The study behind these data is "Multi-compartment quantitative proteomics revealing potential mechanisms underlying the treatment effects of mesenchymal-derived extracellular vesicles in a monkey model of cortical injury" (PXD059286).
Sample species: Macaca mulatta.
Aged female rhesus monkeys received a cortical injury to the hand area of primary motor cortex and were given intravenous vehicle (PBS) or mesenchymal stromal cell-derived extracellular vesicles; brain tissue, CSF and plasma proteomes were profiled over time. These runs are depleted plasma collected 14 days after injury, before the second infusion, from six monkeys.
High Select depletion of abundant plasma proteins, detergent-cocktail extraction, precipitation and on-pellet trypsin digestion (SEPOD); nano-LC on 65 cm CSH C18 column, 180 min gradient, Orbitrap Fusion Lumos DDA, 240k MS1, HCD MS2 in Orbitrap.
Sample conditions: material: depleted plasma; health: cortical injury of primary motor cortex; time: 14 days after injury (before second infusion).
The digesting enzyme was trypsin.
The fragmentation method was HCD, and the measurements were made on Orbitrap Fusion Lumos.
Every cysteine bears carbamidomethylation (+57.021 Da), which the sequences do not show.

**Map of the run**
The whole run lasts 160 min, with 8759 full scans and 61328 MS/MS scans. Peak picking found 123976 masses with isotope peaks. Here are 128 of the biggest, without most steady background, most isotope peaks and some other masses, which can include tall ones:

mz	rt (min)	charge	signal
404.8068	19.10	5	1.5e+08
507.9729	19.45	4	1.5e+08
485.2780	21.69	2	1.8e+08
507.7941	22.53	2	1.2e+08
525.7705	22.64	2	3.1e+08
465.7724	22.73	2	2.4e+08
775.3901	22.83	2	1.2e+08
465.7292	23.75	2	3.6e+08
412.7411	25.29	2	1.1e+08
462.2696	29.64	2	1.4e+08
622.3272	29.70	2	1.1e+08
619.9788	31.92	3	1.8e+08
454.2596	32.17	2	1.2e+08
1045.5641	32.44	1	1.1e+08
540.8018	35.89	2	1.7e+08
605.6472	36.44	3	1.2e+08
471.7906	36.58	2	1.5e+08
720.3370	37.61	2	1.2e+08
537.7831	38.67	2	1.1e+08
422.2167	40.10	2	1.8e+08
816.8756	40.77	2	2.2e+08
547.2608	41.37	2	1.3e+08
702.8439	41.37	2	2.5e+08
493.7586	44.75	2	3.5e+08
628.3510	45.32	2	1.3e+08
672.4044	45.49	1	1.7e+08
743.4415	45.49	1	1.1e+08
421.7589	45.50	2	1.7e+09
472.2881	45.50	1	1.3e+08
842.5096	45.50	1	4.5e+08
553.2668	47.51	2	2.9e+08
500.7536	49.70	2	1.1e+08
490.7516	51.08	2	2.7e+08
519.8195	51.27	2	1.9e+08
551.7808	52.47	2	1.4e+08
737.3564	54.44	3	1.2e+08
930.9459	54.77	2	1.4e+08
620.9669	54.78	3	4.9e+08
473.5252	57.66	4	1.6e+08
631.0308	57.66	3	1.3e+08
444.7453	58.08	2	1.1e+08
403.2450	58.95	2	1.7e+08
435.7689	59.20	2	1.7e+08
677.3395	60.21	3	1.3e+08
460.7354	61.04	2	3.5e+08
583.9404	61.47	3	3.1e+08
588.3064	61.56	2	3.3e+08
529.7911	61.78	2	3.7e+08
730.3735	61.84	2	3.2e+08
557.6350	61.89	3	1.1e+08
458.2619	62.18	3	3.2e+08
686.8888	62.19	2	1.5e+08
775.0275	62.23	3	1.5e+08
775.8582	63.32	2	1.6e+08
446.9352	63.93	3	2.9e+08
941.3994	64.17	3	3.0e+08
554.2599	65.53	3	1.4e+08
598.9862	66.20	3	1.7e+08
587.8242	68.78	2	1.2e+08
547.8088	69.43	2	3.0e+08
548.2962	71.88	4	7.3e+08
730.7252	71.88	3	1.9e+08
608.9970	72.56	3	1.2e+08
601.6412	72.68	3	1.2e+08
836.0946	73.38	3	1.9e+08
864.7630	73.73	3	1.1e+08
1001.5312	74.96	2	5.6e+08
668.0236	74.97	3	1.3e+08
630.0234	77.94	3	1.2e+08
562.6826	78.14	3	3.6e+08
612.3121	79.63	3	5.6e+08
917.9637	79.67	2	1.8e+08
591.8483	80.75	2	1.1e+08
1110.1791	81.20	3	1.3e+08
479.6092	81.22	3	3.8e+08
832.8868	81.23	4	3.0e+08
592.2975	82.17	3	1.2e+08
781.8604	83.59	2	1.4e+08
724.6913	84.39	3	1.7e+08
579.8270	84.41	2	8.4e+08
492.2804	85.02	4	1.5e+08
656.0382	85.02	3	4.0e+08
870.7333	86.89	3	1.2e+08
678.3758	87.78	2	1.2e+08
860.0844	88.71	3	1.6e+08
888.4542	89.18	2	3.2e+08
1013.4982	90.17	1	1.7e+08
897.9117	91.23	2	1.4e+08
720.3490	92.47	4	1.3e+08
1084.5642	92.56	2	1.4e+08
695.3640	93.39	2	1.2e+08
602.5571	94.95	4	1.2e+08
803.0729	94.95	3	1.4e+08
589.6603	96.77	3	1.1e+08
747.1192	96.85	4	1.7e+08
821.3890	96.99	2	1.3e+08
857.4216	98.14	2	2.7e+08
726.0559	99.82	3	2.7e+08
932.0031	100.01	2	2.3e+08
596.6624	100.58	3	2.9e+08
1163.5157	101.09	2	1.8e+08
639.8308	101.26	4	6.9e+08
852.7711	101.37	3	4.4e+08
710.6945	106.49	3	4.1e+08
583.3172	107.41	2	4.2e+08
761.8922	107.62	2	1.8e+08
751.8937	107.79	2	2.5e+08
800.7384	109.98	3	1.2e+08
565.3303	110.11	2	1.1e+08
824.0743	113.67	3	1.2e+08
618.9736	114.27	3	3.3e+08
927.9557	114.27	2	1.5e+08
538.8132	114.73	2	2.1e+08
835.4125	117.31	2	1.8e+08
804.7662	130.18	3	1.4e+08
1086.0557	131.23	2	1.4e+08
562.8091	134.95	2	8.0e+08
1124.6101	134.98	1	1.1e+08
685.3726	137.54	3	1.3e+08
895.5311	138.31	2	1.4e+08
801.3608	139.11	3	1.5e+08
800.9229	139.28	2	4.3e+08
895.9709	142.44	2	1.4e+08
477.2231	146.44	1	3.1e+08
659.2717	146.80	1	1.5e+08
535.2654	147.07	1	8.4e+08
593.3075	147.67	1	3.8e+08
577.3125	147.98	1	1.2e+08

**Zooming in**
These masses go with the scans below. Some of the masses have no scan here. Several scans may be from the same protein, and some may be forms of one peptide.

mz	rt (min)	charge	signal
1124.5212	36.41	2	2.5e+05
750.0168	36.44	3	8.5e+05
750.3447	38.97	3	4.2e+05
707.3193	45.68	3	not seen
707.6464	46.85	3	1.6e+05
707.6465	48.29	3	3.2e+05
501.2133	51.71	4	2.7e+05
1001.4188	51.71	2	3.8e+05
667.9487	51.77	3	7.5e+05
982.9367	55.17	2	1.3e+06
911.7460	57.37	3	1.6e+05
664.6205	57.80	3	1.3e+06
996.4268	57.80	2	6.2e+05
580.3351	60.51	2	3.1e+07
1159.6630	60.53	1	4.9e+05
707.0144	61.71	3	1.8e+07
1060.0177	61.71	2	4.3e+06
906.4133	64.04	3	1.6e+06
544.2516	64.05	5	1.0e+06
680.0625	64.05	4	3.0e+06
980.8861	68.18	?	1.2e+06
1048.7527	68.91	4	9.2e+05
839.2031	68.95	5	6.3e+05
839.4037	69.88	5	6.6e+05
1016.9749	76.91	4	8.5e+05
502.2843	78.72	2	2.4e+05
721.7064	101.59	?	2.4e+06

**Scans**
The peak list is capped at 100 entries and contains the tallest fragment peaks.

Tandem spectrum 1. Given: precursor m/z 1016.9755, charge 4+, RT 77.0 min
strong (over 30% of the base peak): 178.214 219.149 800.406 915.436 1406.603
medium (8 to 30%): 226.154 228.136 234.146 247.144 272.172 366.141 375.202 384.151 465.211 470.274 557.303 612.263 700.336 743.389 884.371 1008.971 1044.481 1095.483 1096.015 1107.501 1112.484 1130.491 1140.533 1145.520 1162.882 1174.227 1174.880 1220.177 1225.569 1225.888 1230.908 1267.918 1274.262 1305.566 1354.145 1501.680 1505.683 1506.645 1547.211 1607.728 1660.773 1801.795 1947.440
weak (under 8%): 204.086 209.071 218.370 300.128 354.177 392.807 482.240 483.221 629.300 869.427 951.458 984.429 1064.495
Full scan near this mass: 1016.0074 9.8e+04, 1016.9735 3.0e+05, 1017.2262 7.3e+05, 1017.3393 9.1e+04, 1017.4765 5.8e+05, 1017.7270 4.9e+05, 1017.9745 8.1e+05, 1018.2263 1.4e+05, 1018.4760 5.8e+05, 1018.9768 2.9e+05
Likeliest peptide: FVQGNTVEVSCHPGYSLPKEQTTVTCTEN[+0.9840]GWSPTPR [high, 90%]
Peak assignments: 219.149 a(2), 226.154 internal-PK, 228.136 internal-VQ, 247.144 b(2), 272.172 y(2), 375.202 b(3), 470.274 y(4), 557.303 y(5), 629.300 b(6)-18, 743.389 y(6), 800.406 y(7), 915.436 y(8), 1044.481 y(9), 1145.520 y(10), 1230.908 y(33)(3+), 1305.566 y(11), 1354.145 y(24)(2+), 1406.603 y(12), 1505.683 y(13)

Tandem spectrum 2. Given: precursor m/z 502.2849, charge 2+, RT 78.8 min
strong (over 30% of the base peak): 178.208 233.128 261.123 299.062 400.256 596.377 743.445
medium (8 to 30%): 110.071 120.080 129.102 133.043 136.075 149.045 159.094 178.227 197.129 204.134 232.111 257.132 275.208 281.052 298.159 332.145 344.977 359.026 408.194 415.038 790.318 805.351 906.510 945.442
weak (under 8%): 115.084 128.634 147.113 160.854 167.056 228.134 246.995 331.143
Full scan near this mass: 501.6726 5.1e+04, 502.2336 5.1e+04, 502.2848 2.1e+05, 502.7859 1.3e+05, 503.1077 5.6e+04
Likeliest peptide: PYFPVPVGK [very high, 99%]
Peak assignments: 120.080 imm(F), 129.102 y(1)-18, 136.075 imm(Y), 147.113 y(1), 197.129 internal-PV, 204.134 y(2), 233.128 a(2), 261.123 b(2), 400.256 y(4), 408.194 b(3), 596.377 y(6), 743.445 y(7), 906.510 y(8)

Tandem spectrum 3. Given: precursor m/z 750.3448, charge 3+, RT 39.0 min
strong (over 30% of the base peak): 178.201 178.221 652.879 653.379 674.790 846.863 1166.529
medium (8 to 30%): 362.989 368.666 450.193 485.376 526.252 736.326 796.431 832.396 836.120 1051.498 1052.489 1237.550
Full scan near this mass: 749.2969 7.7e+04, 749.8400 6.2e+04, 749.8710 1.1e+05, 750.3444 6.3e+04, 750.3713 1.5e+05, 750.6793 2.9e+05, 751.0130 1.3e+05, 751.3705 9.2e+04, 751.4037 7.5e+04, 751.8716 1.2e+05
Likeliest peptide: KCYFHYLAN[+0.9840]GYNENNGRK [very low, 30%]
Peak assignments: 368.666 b(5)(2+), 450.193 b(6)(2+), 526.252 y(9)(2+), 736.326 b(5), 1051.498 y(9), 1166.529 y(10), 1237.550 y(11)

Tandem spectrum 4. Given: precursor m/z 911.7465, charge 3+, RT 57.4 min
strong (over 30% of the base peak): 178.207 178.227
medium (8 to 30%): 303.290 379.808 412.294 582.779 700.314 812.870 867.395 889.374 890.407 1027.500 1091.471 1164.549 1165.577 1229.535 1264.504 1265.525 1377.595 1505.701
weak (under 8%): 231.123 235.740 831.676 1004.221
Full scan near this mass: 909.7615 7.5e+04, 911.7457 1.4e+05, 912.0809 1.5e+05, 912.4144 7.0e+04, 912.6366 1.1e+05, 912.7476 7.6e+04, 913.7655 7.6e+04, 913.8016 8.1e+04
Likeliest peptide: CSLRPCDYPDIKHGGLYYESM[+15.9949]R [low, 60%]
Peak assignments: 812.870 b(13)-18(2+), 889.374 b(7), 1091.471 y(9), 1164.549 y(10)-64, 1264.504 b(10), 1377.595 b(11), 1505.701 b(12)

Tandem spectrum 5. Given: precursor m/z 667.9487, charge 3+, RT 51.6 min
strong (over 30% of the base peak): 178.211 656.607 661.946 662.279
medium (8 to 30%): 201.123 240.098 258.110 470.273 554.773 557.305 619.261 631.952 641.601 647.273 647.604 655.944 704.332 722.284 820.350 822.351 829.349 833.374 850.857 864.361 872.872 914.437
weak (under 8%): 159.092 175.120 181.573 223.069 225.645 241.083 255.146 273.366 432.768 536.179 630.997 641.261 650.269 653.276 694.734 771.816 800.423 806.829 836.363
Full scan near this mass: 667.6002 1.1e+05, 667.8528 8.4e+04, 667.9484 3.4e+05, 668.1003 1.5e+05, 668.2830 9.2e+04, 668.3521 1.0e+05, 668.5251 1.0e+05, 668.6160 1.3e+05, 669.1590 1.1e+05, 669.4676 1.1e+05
Likeliest peptide: EQTTVTCTENGWSPTPR with a calcium ion in place of two protons (+37.947 Da); the site is not settled [high, 90%]
Peak assignments: 159.092 imm(W), 175.120 y(1), 201.123 internal-TV, 240.098 b(2)-18, 241.083 b(2)-17, 255.146 y(2)-17, 258.110 b(2), 470.273 y(4), 557.305 y(5), 661.946 precursor-18(3+), 662.279 precursor-17(3+), 722.284 y(12)(2+), 771.816 y(13)(2+), 820.350 b(7), 822.351 y(14)(2+), 864.361 y(15)-17(2+), 872.872 y(15)(2+), 914.437 y(8)

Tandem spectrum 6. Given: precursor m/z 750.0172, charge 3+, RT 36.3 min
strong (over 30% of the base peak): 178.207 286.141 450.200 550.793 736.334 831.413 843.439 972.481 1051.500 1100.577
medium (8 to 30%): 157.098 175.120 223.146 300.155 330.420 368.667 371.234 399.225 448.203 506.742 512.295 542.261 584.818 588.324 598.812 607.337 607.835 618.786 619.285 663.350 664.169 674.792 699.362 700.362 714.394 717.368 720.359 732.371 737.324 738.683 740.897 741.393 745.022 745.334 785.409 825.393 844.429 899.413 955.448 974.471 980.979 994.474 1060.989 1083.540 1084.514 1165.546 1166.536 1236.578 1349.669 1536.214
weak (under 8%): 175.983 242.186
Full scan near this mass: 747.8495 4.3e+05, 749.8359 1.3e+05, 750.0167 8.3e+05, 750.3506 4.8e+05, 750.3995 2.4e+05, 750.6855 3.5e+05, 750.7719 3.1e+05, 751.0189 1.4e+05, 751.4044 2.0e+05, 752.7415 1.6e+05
Likeliest peptide: KCYFHYLANGYNENNGRK [very high, 99%]
Peak assignments: 368.667 b(5)(2+), 448.203 internal-YFH, 450.200 b(6)(2+), 506.742 b(7)(2+), 542.261 b(8)(2+), 588.324 y(5), 618.786 y(11)(2+), 619.285 b(10)-17(2+), 699.362 y(6)-18, 717.368 y(6), 736.334 b(5), 825.393 y(14)(2+), 831.413 y(7), 994.474 y(8), 1051.500 y(9), 1165.546 y(10), 1236.578 y(11), 1349.669 y(12)

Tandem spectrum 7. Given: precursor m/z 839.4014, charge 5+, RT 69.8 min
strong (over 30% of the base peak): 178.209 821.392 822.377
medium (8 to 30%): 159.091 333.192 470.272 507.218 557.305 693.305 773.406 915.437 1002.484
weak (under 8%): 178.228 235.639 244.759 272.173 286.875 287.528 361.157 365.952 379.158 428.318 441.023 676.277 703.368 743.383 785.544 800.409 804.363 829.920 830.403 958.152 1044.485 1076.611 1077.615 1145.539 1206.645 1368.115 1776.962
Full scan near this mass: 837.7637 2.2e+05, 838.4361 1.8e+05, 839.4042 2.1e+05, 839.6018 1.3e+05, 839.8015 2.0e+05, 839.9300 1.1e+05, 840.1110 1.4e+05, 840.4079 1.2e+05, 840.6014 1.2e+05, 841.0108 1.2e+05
Against scan 1, the neutral mass is about 128.10 Da heavier. The peaks in common include scan 1's y(2), y(4), y(5), y(6), y(7), y(8), y(9) and y(10).
Likeliest peptide: KFVQGNTVEVSCHPGYSLPKEQTTVTCTEN[+0.9840]GWSPTPR [high, 90%]
Peak assignments: 159.091 imm(W), 235.639 y(4)(2+), 272.173 y(2), 361.157 internal-VTC, 470.272 y(4), 557.305 y(5), 743.383 y(6), 800.409 y(7), 915.437 y(8), 1002.484 b(18)(2+), 1044.485 y(9), 1145.539 y(10)

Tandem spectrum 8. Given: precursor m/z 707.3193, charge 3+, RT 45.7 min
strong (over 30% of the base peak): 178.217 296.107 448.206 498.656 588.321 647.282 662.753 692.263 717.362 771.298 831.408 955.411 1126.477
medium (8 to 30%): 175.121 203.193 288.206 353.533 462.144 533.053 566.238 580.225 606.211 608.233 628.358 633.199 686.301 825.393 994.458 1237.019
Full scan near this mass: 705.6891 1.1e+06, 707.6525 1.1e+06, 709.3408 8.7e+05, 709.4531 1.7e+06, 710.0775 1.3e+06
Compared with scan 6, the neutral mass is about 128.09 Da lighter. The peaks in common include scan 6's y(5), y(6), y(7), y(8) and y(14)(2+). Shifted by that mass: that scan's b(5) to 608.233 (b(4) here).
Likeliest peptide: CYFHYLANGYNENNGRK [very high, 99%]
Peak assignments: 296.107 a(2), 588.321 y(5), 608.233 b(4), 717.362 y(6), 771.298 b(5), 825.393 y(14)(2+), 831.408 y(7), 955.411 b(7), 994.458 y(8), 1126.477 b(9)

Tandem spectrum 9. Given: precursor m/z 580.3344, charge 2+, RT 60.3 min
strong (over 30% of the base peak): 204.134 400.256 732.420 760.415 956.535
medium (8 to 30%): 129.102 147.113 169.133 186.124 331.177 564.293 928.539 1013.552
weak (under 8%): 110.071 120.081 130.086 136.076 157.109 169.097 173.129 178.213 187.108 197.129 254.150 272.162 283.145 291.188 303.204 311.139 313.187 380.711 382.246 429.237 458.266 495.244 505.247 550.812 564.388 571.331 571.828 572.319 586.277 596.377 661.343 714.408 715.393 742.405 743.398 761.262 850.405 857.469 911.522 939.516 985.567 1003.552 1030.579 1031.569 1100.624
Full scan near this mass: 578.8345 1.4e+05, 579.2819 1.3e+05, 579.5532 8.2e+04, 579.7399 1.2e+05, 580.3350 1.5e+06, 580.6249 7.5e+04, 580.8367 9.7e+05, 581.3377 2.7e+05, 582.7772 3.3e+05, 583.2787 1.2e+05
Relative to scan 2, this peptide measures about 156.10 Da heavier. Recurring here: that scan's y(1), y(2), y(4) and y(6). Shifted by that mass: scan 2's b(3) to 564.293 (b(4) here).
Likeliest peptide: RPYFPVPVGK [very high, 99%]
Peak assignments: 120.081 imm(F), 129.102 y(1)-18, 130.086 y(1)-17, 136.076 imm(Y), 147.113 y(1), 169.133 internal-PV-28, 186.124 y(2)-18, 187.108 y(2)-17, 197.129 internal-PV, 204.134 y(2), 254.150 internal-PVG, 283.145 internal-YF-28, 303.204 y(3), 311.139 internal-YF, 331.177 b(5)(2+), 380.711 b(6)(2+), 382.246 y(4)-18, 400.256 y(4), 429.237 b(7)(2+), 505.247 internal-PYFP, 564.293 b(4), 571.331 precursor-18(2+), 571.828 precursor-17(2+), 596.377 y(6), 661.343 b(5), 732.420 a(6), 742.405 b(6)-18, 760.415 b(6), 857.469 b(7), 928.539 a(8), 939.516 b(8)-17, 956.535 b(8), 985.567 a(9), 1013.552 b(9)

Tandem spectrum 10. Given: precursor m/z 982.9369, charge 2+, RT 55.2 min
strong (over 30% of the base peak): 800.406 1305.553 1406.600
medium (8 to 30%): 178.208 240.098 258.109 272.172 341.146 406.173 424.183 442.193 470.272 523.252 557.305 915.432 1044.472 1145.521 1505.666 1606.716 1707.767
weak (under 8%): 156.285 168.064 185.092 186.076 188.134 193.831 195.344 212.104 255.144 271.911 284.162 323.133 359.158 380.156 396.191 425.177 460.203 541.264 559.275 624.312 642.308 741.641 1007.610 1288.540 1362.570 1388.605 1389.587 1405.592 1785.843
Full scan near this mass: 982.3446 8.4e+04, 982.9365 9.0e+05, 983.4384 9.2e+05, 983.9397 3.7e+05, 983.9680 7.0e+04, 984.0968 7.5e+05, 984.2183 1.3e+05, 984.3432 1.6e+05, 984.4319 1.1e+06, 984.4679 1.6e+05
Compared with scan 1, the neutral mass is about 2100.01 Da lighter. Shared peaks include that scan's y(5), y(7), y(8), y(9), y(10), y(11), y(12) and y(13).
Likeliest peptide: EQTTVTCTEN[+0.9840]GWSPTPR [very high, 99%]
Peak assignments: 185.092 internal-SP, 240.098 b(2)-18, 255.144 y(2)-17, 258.109 b(2), 272.172 y(2), 341.146 b(3)-18, 359.158 b(3), 442.193 b(4)-18, 460.203 b(4), 470.272 y(4), 541.264 b(5)-18, 557.305 y(5), 559.275 b(5), 642.308 b(6)-18, 800.406 y(7), 915.432 y(8), 1044.472 y(9), 1145.521 y(10), 1305.553 y(11), 1406.600 y(12), 1505.666 y(13), 1606.716 y(14), 1707.767 y(15)

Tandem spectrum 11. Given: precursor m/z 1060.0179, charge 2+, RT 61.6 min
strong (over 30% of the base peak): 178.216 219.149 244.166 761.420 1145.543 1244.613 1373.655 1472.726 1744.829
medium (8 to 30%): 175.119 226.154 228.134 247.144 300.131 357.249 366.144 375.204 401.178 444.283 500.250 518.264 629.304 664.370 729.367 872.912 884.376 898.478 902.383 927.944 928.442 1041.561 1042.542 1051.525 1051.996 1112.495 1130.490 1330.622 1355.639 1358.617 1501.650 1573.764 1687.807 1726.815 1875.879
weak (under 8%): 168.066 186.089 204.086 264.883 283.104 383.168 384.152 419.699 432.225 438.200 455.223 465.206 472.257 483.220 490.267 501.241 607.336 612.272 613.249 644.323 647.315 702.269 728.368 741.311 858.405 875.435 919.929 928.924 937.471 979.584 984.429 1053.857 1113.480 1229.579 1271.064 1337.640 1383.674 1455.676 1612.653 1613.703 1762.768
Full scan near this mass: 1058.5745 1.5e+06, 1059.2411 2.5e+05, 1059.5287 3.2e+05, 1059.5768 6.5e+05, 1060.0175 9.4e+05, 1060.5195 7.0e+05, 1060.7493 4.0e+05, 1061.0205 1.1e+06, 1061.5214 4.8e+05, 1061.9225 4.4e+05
Likeliest peptide: FVQGNTVEVSCHPGYSLPK [very high, 99%]
Peak assignments: 186.089 internal-QG, 219.149 a(2), 226.154 y(2)-18, 228.134 internal-VQ, 244.166 y(2), 247.144 b(2), 300.131 internal-QGN, 357.249 y(3), 375.204 b(3), 401.178 internal-QGNT, 432.225 b(4), 444.283 y(4), 518.264 internal-PGYSL, 607.336 y(5), 629.304 b(6)-18, 647.315 b(6), 664.370 y(6), 728.368 b(7)-18, 729.367 b(7)-17, 761.420 y(7), 858.405 b(8)-17, 872.912 y(16)(2+), 875.435 b(8), 898.478 y(8), 927.944 y(17)-18(2+), 928.442 y(17)-17(2+), 1051.525 precursor-17(2+), 1145.543 y(10), 1244.613 y(11), 1330.622 a(12), 1355.639 y(12)-18, 1358.617 b(12), 1373.655 y(12), 1455.676 b(13), 1472.726 y(13), 1573.764 y(14), 1687.807 y(15), 1726.815 y(16)-18, 1744.829 y(16), 1762.768 b(16), 1875.879 b(17)

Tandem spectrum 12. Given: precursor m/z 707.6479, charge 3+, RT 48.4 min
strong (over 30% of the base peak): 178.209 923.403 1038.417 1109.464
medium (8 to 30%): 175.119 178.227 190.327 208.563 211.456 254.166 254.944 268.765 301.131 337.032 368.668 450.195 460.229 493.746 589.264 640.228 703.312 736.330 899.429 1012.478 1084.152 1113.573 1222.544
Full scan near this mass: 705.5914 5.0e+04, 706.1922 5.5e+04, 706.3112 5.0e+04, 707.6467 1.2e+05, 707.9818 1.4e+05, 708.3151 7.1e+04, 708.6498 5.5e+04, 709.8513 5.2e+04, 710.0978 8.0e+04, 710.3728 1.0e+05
Compared with scan 6, this peptide measures about 127.11 Da lighter. Recurring here: scan 6's b(5), b(5)(2+) and b(6)(2+). Moved by the same mass: that scan's y(10) to 1038.417 (y(9) here), y(11) to 1109.464 (y(10) here), y(12) to 1222.544 (y(11) here).
Likeliest peptide: KCYFHYLAN[+0.9840]GYNENNGR [very high, 98%]
Peak assignments: 175.119 y(1), 301.131 internal-HY, 368.668 b(5)(2+), 450.195 b(6)(2+), 460.229 y(4), 589.264 y(5), 703.312 y(6), 736.330 b(5), 923.403 y(8), 1012.478 b(7), 1038.417 y(9), 1109.464 y(10), 1222.544 y(11)

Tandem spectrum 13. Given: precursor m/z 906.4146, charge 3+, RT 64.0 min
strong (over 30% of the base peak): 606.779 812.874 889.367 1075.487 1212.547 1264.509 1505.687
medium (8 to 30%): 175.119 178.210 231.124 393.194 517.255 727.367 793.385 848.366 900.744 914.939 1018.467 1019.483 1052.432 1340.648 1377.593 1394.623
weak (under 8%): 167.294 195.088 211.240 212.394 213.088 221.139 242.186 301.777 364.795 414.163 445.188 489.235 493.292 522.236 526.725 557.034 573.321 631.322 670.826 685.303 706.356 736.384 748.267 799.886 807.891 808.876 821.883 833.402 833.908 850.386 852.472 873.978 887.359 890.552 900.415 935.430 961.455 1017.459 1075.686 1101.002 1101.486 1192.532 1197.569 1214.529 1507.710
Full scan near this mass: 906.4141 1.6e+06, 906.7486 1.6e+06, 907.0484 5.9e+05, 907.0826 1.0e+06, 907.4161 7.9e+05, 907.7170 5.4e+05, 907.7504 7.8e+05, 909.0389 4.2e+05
Likeliest peptide: CSLRPCDYPDIKHGGLYYESMR [very high, 99%]
Peak assignments: 175.119 y(1), 195.088 internal-HG, 213.088 internal-PD, 242.186 internal-IK, 393.194 y(3), 445.188 b(7)(2+), 489.235 internal-YPDI, 517.255 b(4), 522.236 y(4), 526.725 b(8)(2+), 606.779 y(10)(2+), 670.826 y(11)(2+), 685.303 y(5), 727.367 y(12)(2+), 748.267 internal-PCDYPD, 812.874 b(13)-18(2+), 821.883 b(13)(2+), 833.402 y(14)(2+), 833.908 y(14)(2+)+i, 848.366 y(6), 850.386 b(14)(2+), 889.367 b(7), 900.415 precursor-18(3+), 900.744 precursor-17(3+), 914.939 y(15)(2+), 935.430 b(16)(2+), 961.455 y(7), 1018.467 y(8), 1052.432 b(8), 1075.487 y(9), 1101.002 y(18)(2+), 1212.547 y(10), 1264.509 b(10), 1340.648 y(11), 1377.593 b(11), 1505.687 b(12)

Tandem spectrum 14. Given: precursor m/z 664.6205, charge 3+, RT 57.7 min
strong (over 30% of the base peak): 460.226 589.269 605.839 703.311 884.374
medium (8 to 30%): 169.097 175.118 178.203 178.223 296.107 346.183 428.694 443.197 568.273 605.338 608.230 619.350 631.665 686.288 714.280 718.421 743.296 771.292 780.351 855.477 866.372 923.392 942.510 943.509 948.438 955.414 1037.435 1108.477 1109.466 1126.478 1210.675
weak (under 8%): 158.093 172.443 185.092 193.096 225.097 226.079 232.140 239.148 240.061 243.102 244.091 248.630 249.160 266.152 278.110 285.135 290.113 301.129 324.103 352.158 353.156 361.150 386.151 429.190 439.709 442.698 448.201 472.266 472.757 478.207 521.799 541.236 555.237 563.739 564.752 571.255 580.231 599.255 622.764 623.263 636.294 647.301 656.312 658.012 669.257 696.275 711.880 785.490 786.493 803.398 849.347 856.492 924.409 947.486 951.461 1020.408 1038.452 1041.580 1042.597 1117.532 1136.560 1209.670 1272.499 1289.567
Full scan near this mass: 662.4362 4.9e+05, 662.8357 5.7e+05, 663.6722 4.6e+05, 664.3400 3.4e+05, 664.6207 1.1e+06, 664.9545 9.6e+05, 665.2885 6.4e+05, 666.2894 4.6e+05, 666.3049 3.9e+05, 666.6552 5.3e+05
Compared with scan 8, the neutral mass is about 128.10 Da lighter. Recurring here: that scan's b(4), b(5), b(7) and b(9). Shifted by that mass: that scan's y(5) to 460.226 (y(4) here), y(6) to 589.269 (y(5) here), y(7) to 703.311 (y(6) here), y(8) to 866.372 (y(7) here).
Likeliest peptide: CYFHYLANGYNENNGR [very high, 99%]
Peak assignments: 158.093 y(1)-17, 175.118 y(1), 232.140 y(2), 244.091 internal-NE, 285.135 internal-FH, 296.107 a(2), 301.129 internal-HY, 324.103 b(2), 346.183 y(3), 352.158 y(6)(2+), 386.151 b(5)(2+), 442.698 b(6)(2+), 443.197 y(4)-17, 448.201 internal-YFH, 460.226 y(4), 478.207 b(7)(2+), 555.237 b(9)-17(2+), 563.739 b(9)(2+), 571.255 y(5)-18, 580.231 a(4), 589.269 y(5), 608.230 b(4), 686.288 y(6)-17, 703.311 y(6), 743.296 a(5), 771.292 b(5), 849.347 y(7)-17, 866.372 y(7), 884.374 b(6), 923.392 y(8), 955.414 b(7), 1020.408 y(9)-17, 1037.435 y(9), 1108.477 y(10), 1109.466 b(9)-17, 1126.478 b(9), 1272.499 b(10)-17

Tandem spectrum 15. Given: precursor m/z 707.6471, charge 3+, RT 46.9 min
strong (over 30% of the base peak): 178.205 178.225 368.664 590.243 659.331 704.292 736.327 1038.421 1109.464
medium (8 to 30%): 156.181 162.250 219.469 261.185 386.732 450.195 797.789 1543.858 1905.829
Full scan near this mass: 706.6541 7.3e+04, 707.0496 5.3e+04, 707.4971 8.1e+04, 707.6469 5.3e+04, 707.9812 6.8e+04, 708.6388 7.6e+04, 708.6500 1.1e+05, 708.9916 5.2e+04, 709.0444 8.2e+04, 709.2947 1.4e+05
Same precursor as scan 12, but 2 min earlier. A modification may sit on another residue here, which would move the fragments between the two sites. Recurring here: that scan's b(5), b(5)(2+), b(6)(2+), y(9) and y(10).
Likeliest peptide: KCYFHYLANGYNENN[+0.9840]GR [low, 50%] / KCYFHYLANGYNEN[+0.9840]NGR [very low, 30%]
These differ only in where the modification sits.
Peak assignments, assuming the first: 368.664 b(5)(2+), 450.195 b(6)(2+), 590.243 y(5), 704.292 y(6), 736.327 b(5), 1038.421 y(9), 1109.464 y(10)

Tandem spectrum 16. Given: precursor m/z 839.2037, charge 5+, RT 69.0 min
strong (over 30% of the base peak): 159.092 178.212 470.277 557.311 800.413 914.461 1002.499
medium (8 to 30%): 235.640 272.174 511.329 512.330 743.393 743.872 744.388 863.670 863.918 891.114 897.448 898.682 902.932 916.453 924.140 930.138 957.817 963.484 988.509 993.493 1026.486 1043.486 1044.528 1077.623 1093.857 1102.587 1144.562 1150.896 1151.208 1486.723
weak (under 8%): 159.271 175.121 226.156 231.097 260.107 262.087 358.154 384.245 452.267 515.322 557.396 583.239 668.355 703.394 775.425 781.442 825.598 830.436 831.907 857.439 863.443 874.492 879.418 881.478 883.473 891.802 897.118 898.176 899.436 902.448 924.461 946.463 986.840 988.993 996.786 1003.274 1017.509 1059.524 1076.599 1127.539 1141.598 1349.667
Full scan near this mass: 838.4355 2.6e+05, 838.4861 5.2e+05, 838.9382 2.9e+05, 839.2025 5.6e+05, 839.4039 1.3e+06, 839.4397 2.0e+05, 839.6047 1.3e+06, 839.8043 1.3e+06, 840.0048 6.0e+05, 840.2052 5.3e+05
Against scan 7, this peptide measures about 0.99 Da lighter. Shared peaks include that scan's b(18)(2+), y(2), y(4), y(4)(2+), y(5), y(6) and y(7). Moved by the same mass: scan 7's y(8) to 914.461, y(9) to 1043.486, y(10) to 1144.562.
Likeliest peptide: KFVQGNTVEVSCHPGYSLPKEQTTVTCTENGWSPTPR [high, 90%]
Peak assignments: 159.092 imm(W), 175.121 y(1), 226.156 internal-PK, 235.640 y(4)(2+), 262.087 internal-TC, 272.174 y(2), 358.154 internal-NGW, 452.267 y(4)-18, 470.277 y(4), 557.311 y(5), 743.393 y(6), 743.872 b(13)(2+), 775.425 b(7), 800.413 y(7), 874.492 b(8), 897.448 y(8)-17, 902.448 b(16)(2+), 914.461 y(8), 963.484 b(26)(3+), 993.493 b(18)-18(2+), 1002.499 b(18)(2+), 1026.486 y(9)-17, 1043.486 y(9), 1102.587 b(10), 1127.539 y(10)-17, 1144.562 y(10), 1349.667 b(12), 1486.723 b(13)

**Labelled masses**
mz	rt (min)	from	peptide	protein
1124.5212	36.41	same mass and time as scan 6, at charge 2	KCYFHYLANGYNENNGRK	CFH
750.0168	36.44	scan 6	KCYFHYLANGYNENNGRK	CFH
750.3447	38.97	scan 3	KCYFHYLAN[+0.9840]GYNENNGRK (only a guess)	CFH, if the peptide is right
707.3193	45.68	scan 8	CYFHYLANGYNENNGRK	CFH
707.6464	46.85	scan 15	KCYFHYLANGYNENN[+0.9840]GR (uncertain)	CFH, if the peptide is right
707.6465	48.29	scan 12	KCYFHYLAN[+0.9840]GYNENNGR	CFH
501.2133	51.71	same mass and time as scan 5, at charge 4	EQTTVTCTENGWSPTPR, carrying a calcium ion in place of two protons (+37.947 Da) at an undetermined site	CFH
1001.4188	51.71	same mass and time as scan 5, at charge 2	EQTTVTCTENGWSPTPR + a calcium ion in place of two protons (+37.947 Da) (site open)	CFH
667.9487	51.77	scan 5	EQTTVTCTENGWSPTPR with a calcium ion in place of two protons (+37.947 Da) (unlocalised)	CFH
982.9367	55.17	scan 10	EQTTVTCTEN[+0.9840]GWSPTPR	CFH
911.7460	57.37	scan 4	CSLRPCDYPDIKHGGLYYESM[+15.9949]R (uncertain)	CFH, if the peptide is right
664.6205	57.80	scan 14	CYFHYLANGYNENNGR	CFH
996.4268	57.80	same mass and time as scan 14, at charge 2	CYFHYLANGYNENNGR	CFH
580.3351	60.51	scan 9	RPYFPVPVGK	CFH
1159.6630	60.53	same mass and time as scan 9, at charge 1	RPYFPVPVGK	CFH
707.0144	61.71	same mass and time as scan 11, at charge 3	FVQGNTVEVSCHPGYSLPK	CFH
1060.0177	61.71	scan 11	FVQGNTVEVSCHPGYSLPK	CFH
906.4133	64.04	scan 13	CSLRPCDYPDIKHGGLYYESMR	CFH
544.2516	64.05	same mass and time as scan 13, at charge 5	CSLRPCDYPDIKHGGLYYESMR	CFH
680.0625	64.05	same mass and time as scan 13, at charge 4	CSLRPCDYPDIKHGGLYYESMR	CFH
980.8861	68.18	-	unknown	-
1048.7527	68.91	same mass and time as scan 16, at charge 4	KFVQGNTVEVSCHPGYSLPKEQTTVTCTENGWSPTPR	CFH
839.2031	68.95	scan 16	KFVQGNTVEVSCHPGYSLPKEQTTVTCTENGWSPTPR	CFH
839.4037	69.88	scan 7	KFVQGNTVEVSCHPGYSLPKEQTTVTCTEN[+0.9840]GWSPTPR	CFH
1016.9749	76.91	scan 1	FVQGNTVEVSCHPGYSLPKEQTTVTCTEN[+0.9840]GWSPTPR	CFH
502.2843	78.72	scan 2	PYFPVPVGK	CFH
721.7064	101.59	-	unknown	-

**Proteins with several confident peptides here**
- Scans 1, 2, 5, 6, 7, 8, 9, 10, 11, 12, 13, 14 and 16: 11 peptides of Complement factor H (CFH, H9H3P6). These scans cover residues 320-351 and 388-441 of its 1235 residues. Scans 3, 4 and 15 may belong here too.